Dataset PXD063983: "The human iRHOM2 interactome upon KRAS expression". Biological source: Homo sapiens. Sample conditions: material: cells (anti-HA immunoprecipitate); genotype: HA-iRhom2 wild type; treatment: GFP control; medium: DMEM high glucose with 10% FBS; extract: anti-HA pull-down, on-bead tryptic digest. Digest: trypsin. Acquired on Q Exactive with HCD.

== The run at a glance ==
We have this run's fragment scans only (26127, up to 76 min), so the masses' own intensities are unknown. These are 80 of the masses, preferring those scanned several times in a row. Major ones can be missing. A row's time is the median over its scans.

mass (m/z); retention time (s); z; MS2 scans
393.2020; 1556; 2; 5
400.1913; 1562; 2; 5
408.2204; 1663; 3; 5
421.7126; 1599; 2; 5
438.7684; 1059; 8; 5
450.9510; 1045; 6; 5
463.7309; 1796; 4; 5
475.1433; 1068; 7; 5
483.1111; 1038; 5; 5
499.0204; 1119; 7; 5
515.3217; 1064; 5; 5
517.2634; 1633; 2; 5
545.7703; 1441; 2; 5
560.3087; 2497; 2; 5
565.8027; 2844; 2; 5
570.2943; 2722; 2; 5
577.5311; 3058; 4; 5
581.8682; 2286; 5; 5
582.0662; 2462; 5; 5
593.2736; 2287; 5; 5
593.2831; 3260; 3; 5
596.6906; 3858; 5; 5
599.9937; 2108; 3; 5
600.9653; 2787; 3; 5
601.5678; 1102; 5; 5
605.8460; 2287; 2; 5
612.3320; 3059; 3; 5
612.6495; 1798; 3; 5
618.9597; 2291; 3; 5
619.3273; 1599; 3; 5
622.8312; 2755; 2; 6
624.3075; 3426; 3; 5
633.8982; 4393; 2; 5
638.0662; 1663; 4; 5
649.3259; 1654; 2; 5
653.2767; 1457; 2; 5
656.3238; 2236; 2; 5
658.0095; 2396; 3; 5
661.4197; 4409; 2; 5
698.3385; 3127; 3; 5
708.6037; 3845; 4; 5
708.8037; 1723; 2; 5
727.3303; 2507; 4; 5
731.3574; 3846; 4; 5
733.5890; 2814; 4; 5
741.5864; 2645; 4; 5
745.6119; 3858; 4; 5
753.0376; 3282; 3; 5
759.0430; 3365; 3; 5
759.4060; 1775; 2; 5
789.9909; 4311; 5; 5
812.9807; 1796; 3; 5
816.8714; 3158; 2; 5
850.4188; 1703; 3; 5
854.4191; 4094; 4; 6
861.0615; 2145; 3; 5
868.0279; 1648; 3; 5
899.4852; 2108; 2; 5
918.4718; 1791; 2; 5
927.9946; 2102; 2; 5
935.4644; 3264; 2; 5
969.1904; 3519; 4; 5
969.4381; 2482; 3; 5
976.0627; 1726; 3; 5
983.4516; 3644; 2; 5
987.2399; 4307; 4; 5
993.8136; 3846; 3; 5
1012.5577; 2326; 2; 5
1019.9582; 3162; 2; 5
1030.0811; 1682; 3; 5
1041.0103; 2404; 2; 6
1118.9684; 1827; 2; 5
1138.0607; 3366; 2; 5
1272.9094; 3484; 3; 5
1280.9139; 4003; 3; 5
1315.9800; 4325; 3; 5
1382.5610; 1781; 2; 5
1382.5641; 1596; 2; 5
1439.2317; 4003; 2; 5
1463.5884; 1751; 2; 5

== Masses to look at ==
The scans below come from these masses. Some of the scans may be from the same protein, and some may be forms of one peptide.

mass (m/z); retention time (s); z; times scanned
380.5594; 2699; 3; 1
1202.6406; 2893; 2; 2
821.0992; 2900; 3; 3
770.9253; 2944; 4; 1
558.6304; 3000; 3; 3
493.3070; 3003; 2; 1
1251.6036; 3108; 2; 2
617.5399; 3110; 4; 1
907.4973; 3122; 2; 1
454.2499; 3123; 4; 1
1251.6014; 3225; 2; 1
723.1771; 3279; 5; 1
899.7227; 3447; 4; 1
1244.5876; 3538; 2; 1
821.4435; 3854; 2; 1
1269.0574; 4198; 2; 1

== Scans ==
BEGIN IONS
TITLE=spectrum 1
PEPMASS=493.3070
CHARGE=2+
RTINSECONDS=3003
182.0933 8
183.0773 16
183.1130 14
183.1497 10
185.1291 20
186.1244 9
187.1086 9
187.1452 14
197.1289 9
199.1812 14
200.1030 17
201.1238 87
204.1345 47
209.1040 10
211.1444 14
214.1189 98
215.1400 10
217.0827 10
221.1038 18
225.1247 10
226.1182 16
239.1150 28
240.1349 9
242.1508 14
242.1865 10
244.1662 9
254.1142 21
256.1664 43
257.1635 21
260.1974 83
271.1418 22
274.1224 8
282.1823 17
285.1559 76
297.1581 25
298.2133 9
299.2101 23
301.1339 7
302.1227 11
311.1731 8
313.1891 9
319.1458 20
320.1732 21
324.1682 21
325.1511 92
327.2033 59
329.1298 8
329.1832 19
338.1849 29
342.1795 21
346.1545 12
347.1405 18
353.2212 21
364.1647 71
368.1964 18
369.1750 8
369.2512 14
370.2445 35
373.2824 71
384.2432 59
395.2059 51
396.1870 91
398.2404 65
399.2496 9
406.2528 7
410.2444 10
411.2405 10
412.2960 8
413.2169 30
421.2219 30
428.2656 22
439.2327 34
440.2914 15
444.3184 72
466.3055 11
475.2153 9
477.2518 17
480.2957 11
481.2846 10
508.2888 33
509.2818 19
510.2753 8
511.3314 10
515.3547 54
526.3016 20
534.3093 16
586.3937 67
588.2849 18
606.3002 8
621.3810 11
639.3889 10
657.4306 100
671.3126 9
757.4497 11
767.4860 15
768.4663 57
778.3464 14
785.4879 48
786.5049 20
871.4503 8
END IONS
Annotated peaks: 183.1130 -> b2-H2O, 201.1238 -> b2, 214.1189 -> int(AAA), 242.1865 -> y2-H2O, 256.1664 -> int(AAL), 260.1974 -> y2, 271.1418 -> int(QAA), 285.1559 -> int(AAAA), 298.2133 -> int(ALL), 311.1731 -> b3-H2O, 313.1891 -> int(LQA), 327.2033 -> int(AAAL), 329.1832 -> b3, 342.1795 -> int(QAAA), 369.2512 -> int(AALL), 373.2824 -> y3, 444.3184 -> y4, 515.3547 -> y5, 586.3937 -> y6, 657.4306 -> y7, 768.4663 -> y8-NH3, 785.4879 -> y8
Proposed sequence: SLQAAAALLK 99%
Source protein: Inactive rhomboid protein 2 (RHBDF2, Q6PJF5)

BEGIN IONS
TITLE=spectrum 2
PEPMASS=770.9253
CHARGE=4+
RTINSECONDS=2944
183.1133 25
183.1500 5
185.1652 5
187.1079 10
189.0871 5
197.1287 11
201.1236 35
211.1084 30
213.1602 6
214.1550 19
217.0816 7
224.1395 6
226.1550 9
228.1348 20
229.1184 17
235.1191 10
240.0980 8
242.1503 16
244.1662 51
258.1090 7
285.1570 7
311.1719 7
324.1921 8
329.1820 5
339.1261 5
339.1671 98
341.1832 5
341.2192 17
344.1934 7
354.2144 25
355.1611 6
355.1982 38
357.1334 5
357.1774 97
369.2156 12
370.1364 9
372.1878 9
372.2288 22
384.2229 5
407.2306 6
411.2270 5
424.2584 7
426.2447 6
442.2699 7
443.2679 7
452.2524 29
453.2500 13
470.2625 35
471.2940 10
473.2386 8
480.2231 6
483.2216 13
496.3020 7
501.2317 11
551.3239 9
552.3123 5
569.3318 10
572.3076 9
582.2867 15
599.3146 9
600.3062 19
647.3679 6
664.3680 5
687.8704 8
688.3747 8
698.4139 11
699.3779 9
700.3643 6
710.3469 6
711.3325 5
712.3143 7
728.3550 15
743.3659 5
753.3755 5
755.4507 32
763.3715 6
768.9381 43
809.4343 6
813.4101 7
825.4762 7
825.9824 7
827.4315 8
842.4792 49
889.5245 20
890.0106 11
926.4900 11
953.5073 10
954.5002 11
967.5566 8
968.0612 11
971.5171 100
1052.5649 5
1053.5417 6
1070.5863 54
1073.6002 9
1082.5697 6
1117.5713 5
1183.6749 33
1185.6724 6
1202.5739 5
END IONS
Annotated peaks: 426.2447 -> y4, 763.3715 -> b16-NH3^2+, 768.9381 -> y14^2+, 825.4762 -> y15^2+, 825.9824 -> y15^2+ M+1, 889.5245 -> y16^2+, 967.5566 -> y18^2+, 968.0612 -> y18^2+ M+1, 1052.5649 -> y10-NH3, 1073.6002 -> y20^2+, 1202.5739 -> b13
Proposed sequence: GIPHSASPVSPDGVQIPLKEYGRAPVPGPR at M+2 60%
Source protein: Inactive rhomboid protein 2 (RHBDF2, Q6PJF5), if the peptide is right

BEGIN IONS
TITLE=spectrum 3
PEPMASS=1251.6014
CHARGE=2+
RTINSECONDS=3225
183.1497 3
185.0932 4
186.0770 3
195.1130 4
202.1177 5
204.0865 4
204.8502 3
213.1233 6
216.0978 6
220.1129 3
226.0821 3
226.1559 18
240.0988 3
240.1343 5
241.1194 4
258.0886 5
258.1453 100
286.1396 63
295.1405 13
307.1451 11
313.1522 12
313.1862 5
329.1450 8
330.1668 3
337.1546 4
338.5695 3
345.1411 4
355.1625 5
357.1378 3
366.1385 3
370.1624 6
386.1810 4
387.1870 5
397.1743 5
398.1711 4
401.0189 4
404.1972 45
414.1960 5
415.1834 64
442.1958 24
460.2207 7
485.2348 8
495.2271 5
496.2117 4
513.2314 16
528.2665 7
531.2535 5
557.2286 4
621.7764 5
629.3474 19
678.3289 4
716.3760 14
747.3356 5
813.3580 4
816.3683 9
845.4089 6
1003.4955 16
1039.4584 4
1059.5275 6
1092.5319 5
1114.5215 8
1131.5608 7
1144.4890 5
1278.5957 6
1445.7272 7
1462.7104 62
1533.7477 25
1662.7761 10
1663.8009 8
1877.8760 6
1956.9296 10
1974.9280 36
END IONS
Annotated peaks: 185.0932 -> int(PS), 216.0978 -> int(SQ), 226.1559 -> int(PK), 258.1453 -> a2, 286.1396 -> b2, 295.1405 -> int(PSQ-H2O), 307.1451 -> y2, 313.1522 -> int(PSQ), 313.1862 -> int(SPK), 329.1450 -> int(QEA), 345.1411 -> int(SQE), 387.1870 -> a3, 397.1743 -> b3-H2O, 404.1972 -> y3, 415.1834 -> b3, 442.1958 -> int(PSQE), 460.2207 -> int(PSFQ), 513.2314 -> int(PSQEA), 528.2665 -> b4, 629.3474 -> y5, 716.3760 -> y6, 845.4089 -> y7, 1003.4955 -> y9, 1114.5215 -> y10-NH3, 1131.5608 -> y10, 1278.5957 -> y11, 1462.7104 -> y13, 1533.7477 -> y14, 1662.7761 -> y15, 1877.8760 -> y17, 1956.9296 -> y18-H2O, 1974.9280 -> y18
Proposed sequence: (cam)-DLELPSQEAPSFQGTESPKPC(cam)K 35%; or D(cam)LELPSQEAPSFQGTESPKPC(cam)K 35%
Source protein: Inactive rhomboid protein 2 (RHBDF2, Q6PJF5), if the peptide is right

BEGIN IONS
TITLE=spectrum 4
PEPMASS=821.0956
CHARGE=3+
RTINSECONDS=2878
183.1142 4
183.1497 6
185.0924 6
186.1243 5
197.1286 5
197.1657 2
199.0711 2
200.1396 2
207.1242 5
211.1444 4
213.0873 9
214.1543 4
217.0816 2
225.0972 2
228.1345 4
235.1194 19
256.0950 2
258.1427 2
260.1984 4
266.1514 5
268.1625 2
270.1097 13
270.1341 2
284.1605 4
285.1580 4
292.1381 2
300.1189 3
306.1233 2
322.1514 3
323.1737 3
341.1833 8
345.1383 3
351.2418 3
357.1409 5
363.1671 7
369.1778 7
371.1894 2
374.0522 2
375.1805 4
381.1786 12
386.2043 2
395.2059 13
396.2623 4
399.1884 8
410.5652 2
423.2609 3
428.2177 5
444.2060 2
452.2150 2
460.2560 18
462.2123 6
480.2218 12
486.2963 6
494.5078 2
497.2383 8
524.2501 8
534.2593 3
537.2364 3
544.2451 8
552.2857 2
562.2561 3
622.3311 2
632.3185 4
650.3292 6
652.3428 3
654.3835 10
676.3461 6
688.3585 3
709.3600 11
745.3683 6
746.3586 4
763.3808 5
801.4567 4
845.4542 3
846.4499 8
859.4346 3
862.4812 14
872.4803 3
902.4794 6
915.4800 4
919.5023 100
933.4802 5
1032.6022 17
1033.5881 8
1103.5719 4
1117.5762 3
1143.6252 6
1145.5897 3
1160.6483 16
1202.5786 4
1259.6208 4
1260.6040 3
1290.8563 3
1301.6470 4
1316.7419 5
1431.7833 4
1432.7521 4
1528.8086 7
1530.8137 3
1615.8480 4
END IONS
Annotated peaks: 183.1497 -> int(IP-CO), 185.0924 -> int(SP), 197.1286 -> int(PV), 200.1396 -> int(VQ-CO), 207.1242 -> int(PH-CO), 211.1444 -> int(IP), 213.0873 -> int(PD), 225.0972 -> int(HS), 228.1345 -> int(VQ), 235.1194 -> int(PH), 266.1514 -> int(SPV-H2O), 268.1625 -> b3, 270.1097 -> int(PDG), 284.1605 -> int(SPV), 285.1580 -> int(GVQ), 300.1189 -> int(SPD), 322.1514 -> int(PHS), 357.1409 -> int(SPDG), 369.1778 -> int(PDGV), 395.2059 -> y3, 396.2623 -> int(PLK(cam)), 399.1884 -> int(VSPD), 460.2560 -> y7^2+, 480.2218 -> int(PHSAS), 497.2383 -> int(PDGVQ), 524.2501 -> y4, 622.3311 -> a7, 632.3185 -> b7-H2O, 650.3292 -> b7, 709.3600 -> y5, 763.3808 -> b16-NH3^2+, 846.4499 -> b9, 902.4794 -> y7-NH3, 915.4800 -> b10-H2O, 919.5023 -> y7, 933.4802 -> b10, 1032.6022 -> y8, 1143.6252 -> y9-NH3, 1160.6483 -> y9, 1202.5786 -> b13, 1301.6470 -> b14, 1316.7419 -> y11, 1431.7833 -> y12, 1528.8086 -> y13, 1615.8480 -> y14
Proposed sequence: GIPHSASPVSPDGVQIPLK(cam)EYGR 35%
Source protein: Inactive rhomboid protein 2 (RHBDF2, Q6PJF5), if the peptide is right

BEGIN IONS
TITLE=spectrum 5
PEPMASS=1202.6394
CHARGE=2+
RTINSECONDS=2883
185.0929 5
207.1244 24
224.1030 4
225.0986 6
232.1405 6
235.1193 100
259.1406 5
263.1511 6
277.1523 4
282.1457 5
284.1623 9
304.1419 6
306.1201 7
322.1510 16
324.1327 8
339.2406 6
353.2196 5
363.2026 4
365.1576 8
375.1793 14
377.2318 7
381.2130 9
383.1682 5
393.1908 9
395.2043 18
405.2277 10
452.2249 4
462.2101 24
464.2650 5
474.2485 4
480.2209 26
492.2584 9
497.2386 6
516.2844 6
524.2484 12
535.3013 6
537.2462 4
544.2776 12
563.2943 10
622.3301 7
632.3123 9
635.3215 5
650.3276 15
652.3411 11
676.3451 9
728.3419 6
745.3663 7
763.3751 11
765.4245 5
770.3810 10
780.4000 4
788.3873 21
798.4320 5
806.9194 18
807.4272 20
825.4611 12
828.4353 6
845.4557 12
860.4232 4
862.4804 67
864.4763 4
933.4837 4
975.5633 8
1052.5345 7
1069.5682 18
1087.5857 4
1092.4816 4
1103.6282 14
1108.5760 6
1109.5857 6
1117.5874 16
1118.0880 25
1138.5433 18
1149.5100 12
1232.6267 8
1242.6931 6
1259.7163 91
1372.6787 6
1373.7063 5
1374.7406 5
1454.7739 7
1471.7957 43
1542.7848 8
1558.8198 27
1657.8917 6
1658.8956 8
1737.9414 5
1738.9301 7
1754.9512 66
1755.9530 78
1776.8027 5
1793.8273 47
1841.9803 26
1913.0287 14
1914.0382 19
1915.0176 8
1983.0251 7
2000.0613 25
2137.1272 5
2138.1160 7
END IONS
Annotated peaks: 185.0929 -> int(SP), 207.1244 -> int(PH-CO), 225.0986 -> int(HS), 232.1405 -> y2, 235.1193 -> int(PH), 284.1623 -> int(SPV), 304.1419 -> int(PHS-H2O), 322.1510 -> int(PHS), 339.2406 -> int(PLK), 377.2318 -> a4, 381.2130 -> int(PVSP), 383.1682 -> int(HSAS), 393.1908 -> int(PHSA), 395.2043 -> y3, 405.2277 -> b4, 464.2650 -> a5, 474.2485 -> b5-H2O, 480.2209 -> int(PHSAS), 492.2584 -> b5, 497.2386 -> int(PDGVQ), 524.2484 -> y4, 535.3013 -> a6, 563.2943 -> b6, 622.3301 -> a7, 632.3123 -> b7-H2O, 635.3215 -> y5-NH3, 650.3276 -> b7, 652.3411 -> y5, 765.4245 -> y6, 828.4353 -> b9-H2O, 845.4557 -> y7-NH3, 862.4804 -> y7, 933.4837 -> b10, 975.5633 -> y8, 1103.6282 -> y9, 1108.5760 -> y21-H2O^2+, 1117.5874 -> y21^2+, 1118.0880 -> y21^2+ M+1, 1242.6931 -> y11-NH3, 1259.7163 -> y11, 1374.7406 -> y12, 1454.7739 -> y13-NH3, 1471.7957 -> y13, 1542.7848 -> b16, 1558.8198 -> y14, 1657.8917 -> y15, 1658.8956 -> y15 M+1, 1737.9414 -> y16-NH3, 1738.9301 -> y16-NH3 M+1, 1754.9512 -> y16, 1755.9530 -> y16 M+1, 1841.9803 -> y17, 1913.0287 -> y18, 1914.0382 -> y18 M+1, 1983.0251 -> y19-NH3, 2000.0613 -> y19, 2137.1272 -> y20, 2138.1160 -> y20 M+1
Proposed sequence: GIPHSASPVSPDGVQIPLKEYGR 99%
Source protein: Inactive rhomboid protein 2 (RHBDF2, Q6PJF5)

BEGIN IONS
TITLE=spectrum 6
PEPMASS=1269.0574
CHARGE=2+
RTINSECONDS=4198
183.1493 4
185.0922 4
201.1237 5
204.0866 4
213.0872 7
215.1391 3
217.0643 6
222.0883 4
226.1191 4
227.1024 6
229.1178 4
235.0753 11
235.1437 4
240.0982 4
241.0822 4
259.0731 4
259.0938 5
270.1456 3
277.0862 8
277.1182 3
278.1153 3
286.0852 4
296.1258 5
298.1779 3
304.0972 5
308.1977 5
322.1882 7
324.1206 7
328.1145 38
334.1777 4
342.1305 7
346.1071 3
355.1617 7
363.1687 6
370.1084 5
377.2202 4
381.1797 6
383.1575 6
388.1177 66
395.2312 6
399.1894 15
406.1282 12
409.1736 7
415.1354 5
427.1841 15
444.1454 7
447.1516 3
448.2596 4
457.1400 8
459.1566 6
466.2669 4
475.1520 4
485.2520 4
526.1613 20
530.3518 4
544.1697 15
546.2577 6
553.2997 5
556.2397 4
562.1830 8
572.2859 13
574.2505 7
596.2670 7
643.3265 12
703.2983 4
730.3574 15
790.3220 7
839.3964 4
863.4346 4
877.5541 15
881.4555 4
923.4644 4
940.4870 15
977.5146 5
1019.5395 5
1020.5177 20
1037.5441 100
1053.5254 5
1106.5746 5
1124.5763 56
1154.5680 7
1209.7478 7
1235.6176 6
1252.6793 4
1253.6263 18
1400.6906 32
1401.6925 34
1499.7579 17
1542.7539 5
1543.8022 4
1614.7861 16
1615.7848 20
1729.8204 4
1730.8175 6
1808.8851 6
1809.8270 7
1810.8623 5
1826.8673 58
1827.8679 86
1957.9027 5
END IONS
Annotated peaks: 185.0922 -> int(SP), 201.1237 -> int(LS), 213.0872 -> int(PD), 217.0643 -> int(M(ox)S-H2O), 235.0753 -> int(M(ox)S), 241.0822 -> b2-H2O, 259.0938 -> b2, 277.0862 -> int(EM(ox)), 277.1182 -> int(FE), 298.1779 -> int(PLS), 308.1977 -> int(PPL), 322.1882 -> y2, 328.1145 -> int(PDD), 342.1305 -> b3-CH4SO, 388.1177 -> b3-H2O, 395.2312 -> int(SPPL), 406.1282 -> b3, 409.1736 -> int(SASY), 427.1841 -> int(PDDV), 459.1566 -> int(MPDD), 466.2669 -> int(PPLSA), 475.1520 -> b4-H2O, 485.2520 -> y3, 553.2997 -> int(PPLSAS), 562.1830 -> b5-H2O, 572.2859 -> y4, 574.2505 -> int(PDDVF), 643.3265 -> y5, 703.2983 -> int(PDDVFE), 730.3574 -> y6, 923.4644 -> y8-NH3, 940.4870 -> y8, 1019.5395 -> y9-H2O, 1020.5177 -> y9-NH3, 1037.5441 -> y9, 1106.5746 -> y10-H2O, 1124.5763 -> y10, 1235.6176 -> y11-H2O, 1253.6263 -> y11, 1400.6906 -> y12, 1401.6925 -> y12 M+1, 1499.7579 -> y13, 1614.7861 -> y14, 1615.7848 -> y14 M+1, 1729.8204 -> y15, 1730.8175 -> y15 M+1, 1809.8270 -> y16-NH3, 1826.8673 -> y16, 1827.8679 -> y16 M+1, 1957.9027 -> y17
Proposed sequence: EEM(ox)SSMPDDVFESPPLSASYFR 90%
Source protein: Inactive rhomboid protein 2 (RHBDF2, Q6PJF5)

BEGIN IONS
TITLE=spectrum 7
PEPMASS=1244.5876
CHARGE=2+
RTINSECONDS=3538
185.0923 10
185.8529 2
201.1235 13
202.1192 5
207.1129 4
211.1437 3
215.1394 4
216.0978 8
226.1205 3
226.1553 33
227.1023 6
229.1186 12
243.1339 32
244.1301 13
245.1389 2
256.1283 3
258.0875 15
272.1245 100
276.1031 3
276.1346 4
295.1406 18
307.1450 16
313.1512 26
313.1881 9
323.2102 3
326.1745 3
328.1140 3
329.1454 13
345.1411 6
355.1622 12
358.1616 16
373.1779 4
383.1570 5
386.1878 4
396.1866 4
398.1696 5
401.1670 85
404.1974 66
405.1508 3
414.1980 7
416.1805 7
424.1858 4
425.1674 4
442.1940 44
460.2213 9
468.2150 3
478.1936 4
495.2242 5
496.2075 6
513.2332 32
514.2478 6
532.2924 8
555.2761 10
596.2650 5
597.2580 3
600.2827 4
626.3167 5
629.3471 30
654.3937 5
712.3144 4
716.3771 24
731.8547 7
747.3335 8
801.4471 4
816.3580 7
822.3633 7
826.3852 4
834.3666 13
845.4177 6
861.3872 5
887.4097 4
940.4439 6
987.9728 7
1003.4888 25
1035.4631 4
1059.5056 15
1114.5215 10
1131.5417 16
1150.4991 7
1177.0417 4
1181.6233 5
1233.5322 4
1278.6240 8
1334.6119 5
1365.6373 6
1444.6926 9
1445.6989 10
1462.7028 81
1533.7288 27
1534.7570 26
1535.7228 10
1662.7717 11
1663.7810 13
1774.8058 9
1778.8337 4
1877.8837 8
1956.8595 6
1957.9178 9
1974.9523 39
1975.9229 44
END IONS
Annotated peaks: 185.0923 -> int(PS), 211.1437 -> int(LP), 215.1394 -> int(LE-CO), 216.0978 -> int(SQ), 226.1553 -> int(PK), 243.1339 -> int(LE), 244.1301 -> a2, 256.1283 -> int(APS), 272.1245 -> b2, 276.1346 -> int(FQ), 295.1406 -> int(PSQ-H2O), 307.1450 -> y2, 313.1512 -> int(PSQ), 313.1881 -> int(SPK), 323.2102 -> int(PKP), 329.1454 -> int(QEA), 345.1411 -> int(SQE), 373.1779 -> a3, 383.1570 -> b3-H2O, 386.1878 -> y3-H2O, 401.1670 -> b3, 404.1974 -> y3, 416.1805 -> int(SQEA), 442.1940 -> int(PSQE), 460.2213 -> int(PSFQ), 513.2332 -> int(PSQEA), 514.2478 -> b4, 532.2924 -> y4, 629.3471 -> y5, 716.3771 -> y6, 731.8547 -> y13^2+, 826.3852 -> b7, 845.4177 -> y7, 887.4097 -> y16-NH3^2+, 987.9728 -> y18^2+, 1003.4888 -> y9, 1114.5215 -> y10-NH3, 1131.5417 -> y10, 1278.6240 -> y11, 1365.6373 -> y12, 1444.6926 -> y13-H2O, 1445.6989 -> y13-NH3, 1462.7028 -> y13, 1533.7288 -> y14, 1662.7717 -> y15, 1663.7810 -> y15 M+1, 1877.8837 -> y17, 1956.8595 -> b18, 1957.9178 -> y18-NH3, 1974.9523 -> y18
Proposed sequence: (carb)-DLELPSQEAPSFQGTESPKPC(cam)K 80%
Source protein: Inactive rhomboid protein 2 (RHBDF2, Q6PJF5), if the peptide is right

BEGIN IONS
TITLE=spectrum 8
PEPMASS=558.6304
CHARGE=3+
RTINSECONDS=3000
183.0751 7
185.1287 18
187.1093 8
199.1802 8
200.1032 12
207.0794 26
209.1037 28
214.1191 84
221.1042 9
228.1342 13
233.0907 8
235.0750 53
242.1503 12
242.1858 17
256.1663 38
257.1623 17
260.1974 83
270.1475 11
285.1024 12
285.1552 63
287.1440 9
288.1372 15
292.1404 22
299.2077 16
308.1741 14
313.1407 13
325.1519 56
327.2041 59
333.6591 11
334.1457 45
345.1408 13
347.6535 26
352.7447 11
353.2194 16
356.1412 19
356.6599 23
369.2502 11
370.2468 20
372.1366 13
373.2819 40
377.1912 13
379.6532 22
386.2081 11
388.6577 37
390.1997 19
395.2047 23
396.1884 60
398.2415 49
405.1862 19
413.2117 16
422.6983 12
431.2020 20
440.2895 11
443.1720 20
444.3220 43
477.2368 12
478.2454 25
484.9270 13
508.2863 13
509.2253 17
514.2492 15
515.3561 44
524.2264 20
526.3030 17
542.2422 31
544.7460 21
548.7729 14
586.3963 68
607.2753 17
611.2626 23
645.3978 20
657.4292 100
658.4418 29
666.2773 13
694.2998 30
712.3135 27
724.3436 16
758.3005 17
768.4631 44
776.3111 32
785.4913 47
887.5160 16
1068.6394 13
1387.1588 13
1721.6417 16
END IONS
Compared with scan 1, the neutral mass is about 688.27 Da heavier. Shared peaks include scan 1's y2, y3, y4, y5, y6, y7 and y8.
Annotated peaks: 207.0794 -> a2, 214.1191 -> int(AAA), 235.0750 -> b2, 242.1858 -> y2-H2O, 256.1663 -> int(AAL), 260.1974 -> y2, 270.1475 -> b3-CH4SO, 285.1552 -> int(AAAA), 308.1741 -> int(VAH), 327.2041 -> int(AAAL), 334.1457 -> b3, 345.1408 -> b6^2+, 356.1412 -> int(AHM(ox)), 369.2502 -> int(AALL), 372.1366 -> int(HM(ox)S), 373.2819 -> y3, 379.6532 -> b7-H2O^2+, 388.6577 -> b7^2+, 395.2047 -> int(SVAH), 405.1862 -> b4, 443.1720 -> int(AHM(ox)S), 444.3220 -> y4, 478.2454 -> b5-CH4SO, 509.2253 -> b9^2+, 514.2492 -> a5, 515.3561 -> y5, 524.2264 -> b5-H2O, 542.2422 -> b5, 544.7460 -> b10^2+, 586.3963 -> y6, 607.2753 -> b12-NH3^2+, 657.4292 -> y7, 712.3135 -> b7-CH4SO, 758.3005 -> b7-H2O, 768.4631 -> y8-NH3, 776.3111 -> b7, 785.4913 -> y8, 1068.6394 -> y11-CH4SO
Proposed sequence: M(ox)SVAHM(ox)SLQAAAALLK 99%
Source protein: Inactive rhomboid protein 2 (RHBDF2, Q6PJF5)

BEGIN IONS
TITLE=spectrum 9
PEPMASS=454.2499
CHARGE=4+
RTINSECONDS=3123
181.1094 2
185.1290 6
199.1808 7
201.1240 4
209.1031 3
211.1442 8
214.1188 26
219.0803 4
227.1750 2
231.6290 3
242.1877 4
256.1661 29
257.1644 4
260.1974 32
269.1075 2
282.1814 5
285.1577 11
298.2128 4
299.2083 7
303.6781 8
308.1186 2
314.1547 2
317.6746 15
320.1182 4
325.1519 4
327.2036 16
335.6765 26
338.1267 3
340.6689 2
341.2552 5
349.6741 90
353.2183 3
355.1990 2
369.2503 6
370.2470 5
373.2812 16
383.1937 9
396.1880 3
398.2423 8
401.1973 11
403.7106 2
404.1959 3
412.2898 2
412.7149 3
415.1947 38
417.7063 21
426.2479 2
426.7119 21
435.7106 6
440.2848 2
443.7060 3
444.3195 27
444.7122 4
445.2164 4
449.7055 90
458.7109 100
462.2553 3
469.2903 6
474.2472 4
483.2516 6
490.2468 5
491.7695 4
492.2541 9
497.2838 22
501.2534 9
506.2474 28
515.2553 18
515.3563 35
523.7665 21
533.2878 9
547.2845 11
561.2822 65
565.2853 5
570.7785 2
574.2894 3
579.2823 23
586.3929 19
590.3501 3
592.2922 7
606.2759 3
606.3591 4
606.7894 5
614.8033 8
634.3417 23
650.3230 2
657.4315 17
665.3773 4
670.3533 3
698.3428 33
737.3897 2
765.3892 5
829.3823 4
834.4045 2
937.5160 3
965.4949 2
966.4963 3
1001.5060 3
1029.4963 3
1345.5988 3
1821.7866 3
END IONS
Relative to scan 8, the neutral mass is about 140.10 Da heavier. Shared peaks include scan 8's y2, y3, y4, y5, y6 and y7. Moved by the same mass, divided by the ion's charge: scan 8's b6^2+ to 415.1947 (b7^2+ here), b7^2+ to 458.7109 (b8^2+ here), b9^2+ to 579.2823 (b10^2+ here), b10^2+ to 614.8033 (b11^2+ here).
Annotated peaks: 181.1094 -> int(AH-CO), 185.1290 -> int(AL), 199.1808 -> int(LL-CO), 201.1240 -> int(SL), 209.1031 -> int(AH), 214.1188 -> int(AAA), 219.0803 -> int(MS), 227.1750 -> int(LL), 242.1877 -> y2-H2O, 256.1661 -> int(AAL), 260.1974 -> y2, 269.1075 -> int(HM), 285.1577 -> int(AAAA), 298.2128 -> int(ALL), 327.2036 -> int(AAAL), 340.6689 -> b6-H2O^2+, 349.6741 -> b6^2+, 369.2503 -> int(AALL), 373.2812 -> y3, 415.1947 -> b7^2+, 426.2479 -> b4-CH4SO, 444.3195 -> y4, 449.7055 -> b8-H2O^2+, 458.7109 -> b8^2+, 490.2468 -> b4, 497.2838 -> b5-CH4SO, 506.2474 -> b9-H2O^2+, 515.2553 -> b9^2+, 515.3563 -> y5, 533.2878 -> a5, 561.2822 -> b5, 579.2823 -> b10^2+, 586.3929 -> y6, 614.8033 -> b11^2+, 634.3417 -> b6-CH4SO, 650.3230 -> b12^2+, 657.4315 -> y7, 698.3428 -> b6, 765.3892 -> b7-CH4SO, 829.3823 -> b7, 965.4949 -> b9-CH4SO, 966.4963 -> b9-CH4SO M+1, 1001.5060 -> a9, 1029.4963 -> b9
Proposed sequence: RM(ox)SVAHMSLQAAAALLK 99%
Source protein: Inactive rhomboid protein 2 (RHBDF2, Q6PJF5)

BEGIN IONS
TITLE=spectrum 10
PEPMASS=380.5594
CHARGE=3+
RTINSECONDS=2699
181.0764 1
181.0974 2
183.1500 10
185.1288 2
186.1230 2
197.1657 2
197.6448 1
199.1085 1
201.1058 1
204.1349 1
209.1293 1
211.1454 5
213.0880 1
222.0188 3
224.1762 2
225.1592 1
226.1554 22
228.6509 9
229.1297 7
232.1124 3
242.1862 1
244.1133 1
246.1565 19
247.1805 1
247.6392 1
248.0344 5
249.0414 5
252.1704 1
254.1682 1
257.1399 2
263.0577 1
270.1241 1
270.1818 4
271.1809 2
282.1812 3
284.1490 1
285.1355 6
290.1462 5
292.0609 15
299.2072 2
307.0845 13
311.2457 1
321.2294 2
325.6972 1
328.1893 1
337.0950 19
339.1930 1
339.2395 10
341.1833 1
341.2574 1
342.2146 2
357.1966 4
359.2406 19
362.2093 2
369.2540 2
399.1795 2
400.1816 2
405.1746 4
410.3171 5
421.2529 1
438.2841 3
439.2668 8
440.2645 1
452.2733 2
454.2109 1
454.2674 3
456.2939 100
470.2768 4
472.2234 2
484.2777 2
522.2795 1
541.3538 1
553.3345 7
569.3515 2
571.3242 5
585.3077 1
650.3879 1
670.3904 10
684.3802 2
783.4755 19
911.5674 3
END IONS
Annotated peaks: 183.1500 -> int(PL-CO), 185.1288 -> int(LA), 201.1058 -> a2, 211.1454 -> int(PL), 213.0880 -> int(DP), 226.1554 -> int(PK), 228.6509 -> y4^2+, 229.1297 -> y2-NH3, 242.1862 -> int(KI), 246.1565 -> y2, 282.1812 -> int(PLA), 328.1893 -> int(IVD), 339.2395 -> int(PKI), 341.2574 -> int(KIV), 342.2146 -> y3-NH3, 357.1966 -> b3, 359.2406 -> y3, 438.2841 -> y4-H2O, 439.2668 -> y4-NH3, 452.2733 -> b4-H2O, 456.2939 -> y4, 470.2768 -> b4, 541.3538 -> a5, 553.3345 -> int(PKIVD), 569.3515 -> b5, 571.3242 -> y5, 650.3879 -> int(PKIVDP), 670.3904 -> y6, 684.3802 -> b6, 783.4755 -> y7, 911.5674 -> y8
Proposed sequence: MPKIVDPLAR 99%
Source protein: Inactive rhomboid protein 2 (RHBDF2, Q6PJF5)

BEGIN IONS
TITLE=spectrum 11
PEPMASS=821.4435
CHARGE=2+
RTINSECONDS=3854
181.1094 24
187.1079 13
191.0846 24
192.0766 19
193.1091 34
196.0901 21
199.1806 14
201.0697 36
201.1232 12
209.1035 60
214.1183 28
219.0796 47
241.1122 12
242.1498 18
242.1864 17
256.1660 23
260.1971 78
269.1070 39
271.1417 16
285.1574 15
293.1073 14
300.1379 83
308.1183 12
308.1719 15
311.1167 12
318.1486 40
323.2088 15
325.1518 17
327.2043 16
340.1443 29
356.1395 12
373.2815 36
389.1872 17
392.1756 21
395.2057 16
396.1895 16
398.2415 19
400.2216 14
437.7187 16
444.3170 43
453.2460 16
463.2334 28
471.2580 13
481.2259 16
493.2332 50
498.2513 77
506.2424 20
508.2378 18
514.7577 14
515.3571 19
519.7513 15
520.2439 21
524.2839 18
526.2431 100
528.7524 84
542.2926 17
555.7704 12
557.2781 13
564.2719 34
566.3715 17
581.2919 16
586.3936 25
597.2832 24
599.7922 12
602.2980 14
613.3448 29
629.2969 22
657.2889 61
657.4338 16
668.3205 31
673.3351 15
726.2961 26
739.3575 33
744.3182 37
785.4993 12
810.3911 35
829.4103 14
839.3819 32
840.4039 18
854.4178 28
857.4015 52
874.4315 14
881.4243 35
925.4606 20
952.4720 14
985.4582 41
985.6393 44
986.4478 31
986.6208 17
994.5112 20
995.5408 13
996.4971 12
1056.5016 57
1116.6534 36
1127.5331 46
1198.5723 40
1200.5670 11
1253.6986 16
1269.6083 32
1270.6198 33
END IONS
Relative to scan 8, the neutral mass is about 32.00 Da lighter. The peaks in common include that scan's y2, y3, y4, y5, y6, y7 and y8. Shifted by that mass, divided by the ion's charge: that scan's b7 to 744.3182, b9^2+ to 493.2332, b10^2+ to 528.7524.
Annotated peaks: 181.1094 -> int(AH-CO), 187.1079 -> int(SV), 191.0846 -> a2, 201.0697 -> b2-H2O, 201.1232 -> int(SL), 209.1035 -> int(AH), 214.1183 -> int(AAA), 219.0796 -> b2, 241.1122 -> int(HM-CO), 242.1498 -> int(LQ), 242.1864 -> y2-H2O, 256.1660 -> int(AAL), 260.1971 -> y2, 269.1070 -> int(HM), 271.1417 -> int(QAA), 285.1574 -> int(AAAA), 300.1379 -> b3-H2O, 308.1719 -> int(VAH), 318.1486 -> b3, 327.2043 -> int(AAAL), 340.1443 -> int(AHM), 356.1395 -> int(HMS), 373.2815 -> y3, 389.1872 -> b4, 395.2057 -> int(SVAH), 400.2216 -> int(SLQA), 444.3170 -> y4, 493.2332 -> b9^2+, 498.2513 -> a5, 508.2378 -> b5-H2O, 515.3571 -> y5, 519.7513 -> b10-H2O^2+, 520.2439 -> b10-NH3^2+, 526.2431 -> b5, 528.7524 -> b10^2+, 564.2719 -> b11^2+, 586.3936 -> y6, 599.7922 -> b12^2+, 657.2889 -> b6, 657.4338 -> y7, 744.3182 -> b7, 785.4993 -> y8, 829.4103 -> a8, 839.3819 -> b8-H2O, 857.4015 -> b8, 985.4582 -> b9, 1056.5016 -> b10, 1116.6534 -> y11, 1127.5331 -> b11, 1198.5723 -> b12, 1253.6986 -> y12, 1269.6083 -> b13, 1270.6198 -> b13 M+1
Proposed sequence: MSVAHMSLQAAAALLK 99%
Source protein: Inactive rhomboid protein 2 (RHBDF2, Q6PJF5)

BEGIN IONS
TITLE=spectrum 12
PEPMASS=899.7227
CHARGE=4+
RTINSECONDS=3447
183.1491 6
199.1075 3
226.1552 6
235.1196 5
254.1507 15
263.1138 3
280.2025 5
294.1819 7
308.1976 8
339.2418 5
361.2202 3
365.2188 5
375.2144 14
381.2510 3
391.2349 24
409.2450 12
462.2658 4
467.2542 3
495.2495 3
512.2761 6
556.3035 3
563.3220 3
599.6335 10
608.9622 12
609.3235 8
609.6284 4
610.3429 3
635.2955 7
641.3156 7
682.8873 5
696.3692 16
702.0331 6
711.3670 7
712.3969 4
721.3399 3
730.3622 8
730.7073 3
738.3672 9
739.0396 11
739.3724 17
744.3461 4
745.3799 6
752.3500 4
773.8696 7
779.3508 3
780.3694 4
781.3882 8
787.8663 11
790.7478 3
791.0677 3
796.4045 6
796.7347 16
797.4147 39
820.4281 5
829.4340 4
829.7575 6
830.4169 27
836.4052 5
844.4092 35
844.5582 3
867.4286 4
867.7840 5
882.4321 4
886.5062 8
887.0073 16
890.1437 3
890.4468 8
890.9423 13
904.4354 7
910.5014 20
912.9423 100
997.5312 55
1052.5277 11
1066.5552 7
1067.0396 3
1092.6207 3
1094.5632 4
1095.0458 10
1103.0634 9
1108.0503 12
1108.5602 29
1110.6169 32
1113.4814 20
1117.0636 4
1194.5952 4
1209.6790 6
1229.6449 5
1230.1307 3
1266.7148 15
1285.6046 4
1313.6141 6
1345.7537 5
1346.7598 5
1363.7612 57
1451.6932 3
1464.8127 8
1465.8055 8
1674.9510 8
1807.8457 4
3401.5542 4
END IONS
Annotated peaks: 254.1507 -> int(PGV), 308.1976 -> int(PPL), 361.2202 -> y3, 375.2144 -> b3, 409.2450 -> int(PPLT), 462.2658 -> y4, 495.2495 -> b4-NH3, 512.2761 -> b4, 563.3220 -> int(PPLTPG), 609.3235 -> b5, 635.2955 -> b10^2+, 696.3692 -> y6, 721.3399 -> b6-NH3, 738.3672 -> b6, 752.3500 -> b12^2+, 779.3508 -> b13-NH3^2+, 787.8663 -> b13^2+, 797.4147 -> y7, 836.4052 -> b14^2+, 886.5062 -> y17^2+, 887.0073 -> y17^2+ M+1, 910.5014 -> y8, 997.5312 -> y9, 1092.6207 -> y10-H2O, 1108.0503 -> b19-H2O^2+, 1108.5602 -> b19-H2O^2+ M+1, 1110.6169 -> y10, 1113.4814 -> b9, 1209.6790 -> y11, 1266.7148 -> y12, 1345.7537 -> y13-H2O, 1346.7598 -> y13-H2O M+1, 1363.7612 -> y13, 1464.8127 -> y14, 1465.8055 -> y14 M+1, 1674.9510 -> y16
Proposed sequence: AFRHPEEMDRPHAPH(ox)PPLTPGVLSLTSFTSVR 75%; or AFRHPEEMDRPHAP(ox)HPPLTPGVLSLTSFTSVR 10%
Source protein: Inactive rhomboid protein 2 (RHBDF2, Q6PJF5)

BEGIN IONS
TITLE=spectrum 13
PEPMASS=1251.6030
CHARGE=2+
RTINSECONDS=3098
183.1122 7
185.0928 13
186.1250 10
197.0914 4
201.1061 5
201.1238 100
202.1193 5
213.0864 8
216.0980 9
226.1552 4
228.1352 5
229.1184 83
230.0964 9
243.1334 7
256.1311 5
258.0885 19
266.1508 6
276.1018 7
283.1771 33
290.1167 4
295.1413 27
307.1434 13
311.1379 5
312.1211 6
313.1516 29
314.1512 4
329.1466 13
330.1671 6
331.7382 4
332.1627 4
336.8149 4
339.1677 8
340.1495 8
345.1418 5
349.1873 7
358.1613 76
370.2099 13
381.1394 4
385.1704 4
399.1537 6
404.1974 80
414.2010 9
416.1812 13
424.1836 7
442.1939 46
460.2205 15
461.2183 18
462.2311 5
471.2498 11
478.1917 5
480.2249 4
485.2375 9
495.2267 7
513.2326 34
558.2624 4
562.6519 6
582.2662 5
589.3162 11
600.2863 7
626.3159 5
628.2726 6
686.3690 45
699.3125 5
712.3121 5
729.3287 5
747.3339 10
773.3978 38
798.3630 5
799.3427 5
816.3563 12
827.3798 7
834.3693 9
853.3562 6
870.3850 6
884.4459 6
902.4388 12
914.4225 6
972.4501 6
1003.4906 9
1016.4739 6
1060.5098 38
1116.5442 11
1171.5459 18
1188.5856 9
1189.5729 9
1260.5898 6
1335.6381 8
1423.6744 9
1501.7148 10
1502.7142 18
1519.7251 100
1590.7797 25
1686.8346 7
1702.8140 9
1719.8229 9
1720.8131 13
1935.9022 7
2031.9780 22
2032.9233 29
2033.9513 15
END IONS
Annotated peaks: 185.0928 -> int(PS), 201.1238 -> a2, 216.0980 -> int(SQ), 229.1184 -> b2, 243.1334 -> int(LE), 256.1311 -> int(APS), 283.1771 -> int(PK(cam)), 290.1167 -> y2-NH3, 295.1413 -> int(PSQ-H2O), 307.1434 -> y2, 311.1379 -> int(QEA-H2O), 313.1516 -> int(PSQ), 314.1512 -> int(PSF-H2O), 329.1466 -> int(QEA), 330.1671 -> a3, 332.1627 -> int(PSF), 340.1495 -> b3-H2O, 345.1418 -> int(SQE), 358.1613 -> b3, 370.2099 -> int(SPK(cam)), 385.1704 -> int(EAPS), 404.1974 -> y3, 416.1812 -> int(SQEA), 442.1939 -> int(PSQE), 460.2205 -> int(PSFQ), 471.2498 -> b4, 513.2326 -> int(PSQEA), 589.3162 -> y4, 686.3690 -> y5, 773.3978 -> y6, 884.4459 -> y7-H2O, 902.4388 -> y7, 1003.4906 -> y8, 1016.4739 -> y18^2+, 1060.5098 -> y9, 1171.5459 -> y10-NH3, 1188.5856 -> y10, 1335.6381 -> y11, 1501.7148 -> y13-H2O, 1502.7142 -> y13-NH3, 1519.7251 -> y13, 1590.7797 -> y14, 1719.8229 -> y15, 1720.8131 -> y15 M+1, 2031.9780 -> y18
Proposed sequence: DLELPSQEAPSFQGTESPK(cam)PC(cam)K 75%
Source protein: Inactive rhomboid protein 2 (RHBDF2, Q6PJF5), if the peptide is right

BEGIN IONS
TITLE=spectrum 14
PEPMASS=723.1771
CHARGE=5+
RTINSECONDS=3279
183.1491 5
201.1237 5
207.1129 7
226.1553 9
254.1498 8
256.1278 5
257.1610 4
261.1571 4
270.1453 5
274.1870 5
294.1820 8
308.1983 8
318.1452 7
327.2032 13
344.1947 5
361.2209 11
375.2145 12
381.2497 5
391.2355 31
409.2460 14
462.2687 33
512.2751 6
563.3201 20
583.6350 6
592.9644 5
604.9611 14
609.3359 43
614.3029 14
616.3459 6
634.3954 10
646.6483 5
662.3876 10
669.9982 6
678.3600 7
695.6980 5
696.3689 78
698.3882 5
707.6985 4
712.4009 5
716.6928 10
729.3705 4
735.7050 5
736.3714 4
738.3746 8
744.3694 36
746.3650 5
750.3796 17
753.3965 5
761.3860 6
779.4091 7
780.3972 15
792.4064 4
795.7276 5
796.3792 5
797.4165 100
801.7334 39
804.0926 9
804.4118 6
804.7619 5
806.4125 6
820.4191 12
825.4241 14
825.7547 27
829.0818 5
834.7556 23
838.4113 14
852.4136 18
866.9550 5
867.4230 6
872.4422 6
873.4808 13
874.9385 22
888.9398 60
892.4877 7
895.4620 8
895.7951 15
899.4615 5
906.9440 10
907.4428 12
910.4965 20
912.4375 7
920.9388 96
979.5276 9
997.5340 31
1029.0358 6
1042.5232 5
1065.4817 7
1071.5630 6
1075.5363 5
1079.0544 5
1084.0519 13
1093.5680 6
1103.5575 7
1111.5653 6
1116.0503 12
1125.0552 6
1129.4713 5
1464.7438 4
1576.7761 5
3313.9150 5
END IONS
Annotated peaks: nothing assigned
Proposed sequence: no confident match

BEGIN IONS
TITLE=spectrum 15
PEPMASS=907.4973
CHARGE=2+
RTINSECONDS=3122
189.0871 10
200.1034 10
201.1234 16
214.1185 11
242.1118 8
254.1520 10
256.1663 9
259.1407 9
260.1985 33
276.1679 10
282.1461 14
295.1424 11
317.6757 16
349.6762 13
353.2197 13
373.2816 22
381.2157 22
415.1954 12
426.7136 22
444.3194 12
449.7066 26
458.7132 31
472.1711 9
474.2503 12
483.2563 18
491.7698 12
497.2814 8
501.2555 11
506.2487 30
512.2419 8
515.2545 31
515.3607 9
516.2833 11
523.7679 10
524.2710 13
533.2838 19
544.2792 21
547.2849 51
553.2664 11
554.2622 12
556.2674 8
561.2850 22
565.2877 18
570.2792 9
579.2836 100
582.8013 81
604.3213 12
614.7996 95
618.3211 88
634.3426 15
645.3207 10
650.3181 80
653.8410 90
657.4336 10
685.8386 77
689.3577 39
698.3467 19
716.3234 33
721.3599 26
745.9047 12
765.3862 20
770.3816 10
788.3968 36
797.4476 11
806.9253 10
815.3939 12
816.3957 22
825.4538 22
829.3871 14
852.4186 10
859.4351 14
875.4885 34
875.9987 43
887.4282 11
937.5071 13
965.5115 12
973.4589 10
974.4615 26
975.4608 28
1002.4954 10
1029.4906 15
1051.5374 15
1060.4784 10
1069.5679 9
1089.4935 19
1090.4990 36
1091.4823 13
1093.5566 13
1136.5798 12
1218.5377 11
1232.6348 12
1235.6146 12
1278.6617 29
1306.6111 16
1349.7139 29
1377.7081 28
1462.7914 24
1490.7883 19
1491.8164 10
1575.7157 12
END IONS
The same neutral mass as scan 9, at another charge and at about the same time. Recurring here: scan 9's b10^2+, b11^2+, b12^2+, y2, y3, y4, y5 and y7.
Annotated peaks: 214.1185 -> int(AAA), 256.1663 -> int(AAL), 260.1985 -> y2, 373.2816 -> y3, 444.3194 -> y4, 449.7066 -> b8-H2O^2+, 458.7132 -> b8^2+, 506.2487 -> b9-H2O^2+, 515.2545 -> b9^2+, 515.3607 -> y5, 561.2850 -> b5, 570.2792 -> b10-H2O^2+, 579.2836 -> b10^2+, 614.7996 -> b11^2+, 634.3426 -> b6-CH4SO, 650.3181 -> b12^2+, 657.4336 -> y7, 685.8386 -> b13^2+, 698.3467 -> b6, 721.3599 -> b14^2+, 765.3862 -> b7-CH4SO, 829.3871 -> b7, 852.4186 -> b8-CH4SO, 1029.4906 -> b9, 1093.5566 -> b10-CH4SO, 1377.7081 -> b14-CH4SO, 1490.7883 -> b15-CH4SO
Proposed sequence: RM(ox)SVAHMSLQAAAALLK 98%
Source protein: Inactive rhomboid protein 2 (RHBDF2, Q6PJF5)

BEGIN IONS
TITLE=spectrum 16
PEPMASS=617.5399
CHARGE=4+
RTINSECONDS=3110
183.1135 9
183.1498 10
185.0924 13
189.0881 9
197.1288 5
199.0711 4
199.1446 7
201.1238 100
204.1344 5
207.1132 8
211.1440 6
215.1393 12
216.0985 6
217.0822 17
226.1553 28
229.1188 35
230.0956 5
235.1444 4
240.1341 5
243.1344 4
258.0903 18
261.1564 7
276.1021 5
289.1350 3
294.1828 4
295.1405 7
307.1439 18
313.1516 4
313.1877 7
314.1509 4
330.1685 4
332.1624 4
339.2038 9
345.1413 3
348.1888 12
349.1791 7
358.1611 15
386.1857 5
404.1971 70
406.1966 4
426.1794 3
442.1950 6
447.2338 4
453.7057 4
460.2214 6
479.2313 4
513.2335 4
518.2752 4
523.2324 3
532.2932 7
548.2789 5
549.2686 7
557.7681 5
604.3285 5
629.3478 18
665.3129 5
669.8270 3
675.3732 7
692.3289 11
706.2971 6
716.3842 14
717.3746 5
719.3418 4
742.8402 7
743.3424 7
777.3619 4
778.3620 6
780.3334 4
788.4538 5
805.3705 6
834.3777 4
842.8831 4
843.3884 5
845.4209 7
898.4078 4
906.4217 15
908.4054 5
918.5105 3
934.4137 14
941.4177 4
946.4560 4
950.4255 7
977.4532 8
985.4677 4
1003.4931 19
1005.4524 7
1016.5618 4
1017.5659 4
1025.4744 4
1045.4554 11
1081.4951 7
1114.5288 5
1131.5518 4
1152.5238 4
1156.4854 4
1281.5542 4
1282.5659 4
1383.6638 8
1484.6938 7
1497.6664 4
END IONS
Annotated peaks: 183.1498 -> int(LP-CO), 185.0924 -> int(PS), 189.0881 -> int(ES-CO), 199.0711 -> int(ES-H2O), 201.1238 -> a2, 211.1440 -> int(LP), 215.1393 -> int(LE-CO), 216.0985 -> int(SQ), 217.0822 -> int(ES), 226.1553 -> int(PK), 229.1188 -> b2, 230.0956 -> int(PC(cam)-CO), 243.1344 -> int(LE), 258.0903 -> int(PC(cam)), 289.1350 -> y2-H2O, 295.1405 -> int(PSQ-H2O), 307.1439 -> y2, 313.1516 -> int(PSQ), 313.1877 -> int(SPK), 314.1509 -> int(PSF-H2O), 330.1685 -> a3, 332.1624 -> int(PSF), 358.1611 -> b3, 386.1857 -> y3-H2O, 404.1971 -> y3, 460.2214 -> int(PSFQ), 532.2932 -> y4, 557.7681 -> y10-NH3^2+, 629.3478 -> y5, 716.3842 -> y6, 834.3777 -> y15-NH3^2+, 842.8831 -> y15^2+, 843.3884 -> y15^2+ M+1, 845.4209 -> y7, 898.4078 -> y16-NH3^2+, 906.4217 -> a8, 934.4137 -> b8, 941.4177 -> y17-H2O^2+, 950.4255 -> y17^2+, 977.4532 -> a9, 1003.4931 -> y9, 1005.4524 -> b9, 1114.5288 -> y10-NH3, 1131.5518 -> y10, 1152.5238 -> b21-NH3^2+
Proposed sequence: DLELPSQEAPSFQGTESPKPC(cam)K + a sodium ion in place of a proton (+21.982 Da) (site open) 90%
Source protein: Inactive rhomboid protein 2 (RHBDF2, Q6PJF5)

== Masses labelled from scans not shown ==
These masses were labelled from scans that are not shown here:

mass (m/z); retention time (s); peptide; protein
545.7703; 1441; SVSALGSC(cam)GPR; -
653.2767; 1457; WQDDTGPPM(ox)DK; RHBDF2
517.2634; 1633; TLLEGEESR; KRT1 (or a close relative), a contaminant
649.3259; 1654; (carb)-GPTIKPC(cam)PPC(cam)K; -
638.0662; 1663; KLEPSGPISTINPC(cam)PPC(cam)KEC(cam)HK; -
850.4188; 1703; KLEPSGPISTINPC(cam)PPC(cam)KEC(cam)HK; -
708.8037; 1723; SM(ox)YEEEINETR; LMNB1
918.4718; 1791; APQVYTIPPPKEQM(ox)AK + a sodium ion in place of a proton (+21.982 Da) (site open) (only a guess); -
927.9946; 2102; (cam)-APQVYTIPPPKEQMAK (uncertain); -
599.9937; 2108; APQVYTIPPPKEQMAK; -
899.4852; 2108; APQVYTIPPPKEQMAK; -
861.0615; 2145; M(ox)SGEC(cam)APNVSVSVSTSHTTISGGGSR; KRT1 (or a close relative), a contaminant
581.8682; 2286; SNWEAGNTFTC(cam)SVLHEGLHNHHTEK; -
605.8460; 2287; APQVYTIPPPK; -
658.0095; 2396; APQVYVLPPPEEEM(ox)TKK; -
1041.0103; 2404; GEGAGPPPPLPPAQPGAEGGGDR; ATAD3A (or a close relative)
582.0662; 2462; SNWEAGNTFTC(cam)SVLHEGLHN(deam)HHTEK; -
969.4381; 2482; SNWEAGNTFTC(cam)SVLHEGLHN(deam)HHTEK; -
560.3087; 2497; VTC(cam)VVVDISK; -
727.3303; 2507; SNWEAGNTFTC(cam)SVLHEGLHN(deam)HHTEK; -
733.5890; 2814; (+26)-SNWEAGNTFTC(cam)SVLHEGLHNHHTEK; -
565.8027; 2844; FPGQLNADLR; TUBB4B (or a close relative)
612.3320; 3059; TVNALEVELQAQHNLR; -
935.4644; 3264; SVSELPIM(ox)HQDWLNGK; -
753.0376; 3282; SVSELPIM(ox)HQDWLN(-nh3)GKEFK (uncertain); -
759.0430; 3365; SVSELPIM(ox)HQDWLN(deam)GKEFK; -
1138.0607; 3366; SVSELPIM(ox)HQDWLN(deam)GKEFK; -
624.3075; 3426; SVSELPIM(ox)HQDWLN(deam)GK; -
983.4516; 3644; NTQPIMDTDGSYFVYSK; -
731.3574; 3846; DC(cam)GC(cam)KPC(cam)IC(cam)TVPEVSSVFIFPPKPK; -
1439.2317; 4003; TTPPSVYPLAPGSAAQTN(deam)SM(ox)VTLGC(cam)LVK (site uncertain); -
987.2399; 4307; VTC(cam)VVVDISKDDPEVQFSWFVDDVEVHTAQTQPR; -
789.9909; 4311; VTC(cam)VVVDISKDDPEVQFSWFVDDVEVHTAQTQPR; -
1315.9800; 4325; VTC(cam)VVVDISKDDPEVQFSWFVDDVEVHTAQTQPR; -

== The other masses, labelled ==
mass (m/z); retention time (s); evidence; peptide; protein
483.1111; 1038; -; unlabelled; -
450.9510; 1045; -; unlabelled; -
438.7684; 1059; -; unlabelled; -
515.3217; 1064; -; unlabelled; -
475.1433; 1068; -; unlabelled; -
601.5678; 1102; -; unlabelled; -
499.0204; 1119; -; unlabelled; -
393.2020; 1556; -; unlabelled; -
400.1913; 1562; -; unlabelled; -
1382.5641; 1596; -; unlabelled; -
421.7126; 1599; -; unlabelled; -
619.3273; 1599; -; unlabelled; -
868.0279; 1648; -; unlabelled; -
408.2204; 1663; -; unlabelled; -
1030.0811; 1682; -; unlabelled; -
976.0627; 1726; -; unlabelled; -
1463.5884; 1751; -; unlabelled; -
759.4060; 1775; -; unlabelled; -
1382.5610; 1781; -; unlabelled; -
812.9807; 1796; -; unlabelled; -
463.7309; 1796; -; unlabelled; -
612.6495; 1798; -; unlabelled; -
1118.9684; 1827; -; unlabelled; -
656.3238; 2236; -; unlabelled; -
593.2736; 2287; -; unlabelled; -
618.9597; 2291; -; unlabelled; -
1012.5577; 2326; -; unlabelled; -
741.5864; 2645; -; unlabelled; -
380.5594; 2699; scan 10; MPKIVDPLAR; RHBDF2
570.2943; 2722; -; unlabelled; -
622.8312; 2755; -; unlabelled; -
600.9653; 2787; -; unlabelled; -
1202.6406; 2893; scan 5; GIPHSASPVSPDGVQIPLKEYGR; RHBDF2
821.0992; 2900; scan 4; GIPHSASPVSPDGVQIPLK(cam)EYGR (only a guess); RHBDF2, if the peptide is right
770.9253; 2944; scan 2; GIPHSASPVSPDGVQIPLKEYGRAPVPGPR at M+2 (uncertain); RHBDF2, if the peptide is right
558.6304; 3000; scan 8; M(ox)SVAHM(ox)SLQAAAALLK; RHBDF2
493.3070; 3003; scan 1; SLQAAAALLK; RHBDF2
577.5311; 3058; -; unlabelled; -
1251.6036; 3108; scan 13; DLELPSQEAPSFQGTESPK(cam)PC(cam)K (uncertain); RHBDF2, if the peptide is right
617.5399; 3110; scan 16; DLELPSQEAPSFQGTESPKPC(cam)K and a sodium ion in place of a proton (+21.982 Da), position not fixed by the fragments; RHBDF2
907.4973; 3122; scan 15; RM(ox)SVAHMSLQAAAALLK; RHBDF2
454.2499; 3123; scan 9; RM(ox)SVAHMSLQAAAALLK; RHBDF2
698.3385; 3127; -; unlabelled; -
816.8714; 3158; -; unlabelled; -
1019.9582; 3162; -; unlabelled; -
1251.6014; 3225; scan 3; (cam)-DLELPSQEAPSFQGTESPKPC(cam)K (only a guess); RHBDF2, if the peptide is right
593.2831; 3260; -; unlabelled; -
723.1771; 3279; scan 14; unlabelled; -
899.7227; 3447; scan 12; AFRHPEEMDRPHAPH(ox)PPLTPGVLSLTSFTSVR (site uncertain); RHBDF2
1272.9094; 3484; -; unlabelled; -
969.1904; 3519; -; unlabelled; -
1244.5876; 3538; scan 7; (carb)-DLELPSQEAPSFQGTESPKPC(cam)K (uncertain); RHBDF2, if the peptide is right
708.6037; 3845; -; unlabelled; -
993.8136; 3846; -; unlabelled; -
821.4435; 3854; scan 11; MSVAHMSLQAAAALLK; RHBDF2
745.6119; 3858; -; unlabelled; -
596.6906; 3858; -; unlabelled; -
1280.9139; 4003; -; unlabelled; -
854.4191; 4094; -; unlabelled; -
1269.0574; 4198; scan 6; EEM(ox)SSMPDDVFESPPLSASYFR; RHBDF2
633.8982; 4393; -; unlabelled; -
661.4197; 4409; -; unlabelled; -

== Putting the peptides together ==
- Scans 1, 5, 6, 8, 9, 10, 11, 12, 15 and 16: 8 peptides of Inactive rhomboid protein 2 (RHBDF2, Q6PJF5). These scans cover residues 161-192, 195-226, 237-253 and 297-341 of its 856 residues. Scans 2, 3, 4, 7 and 13 may belong here too.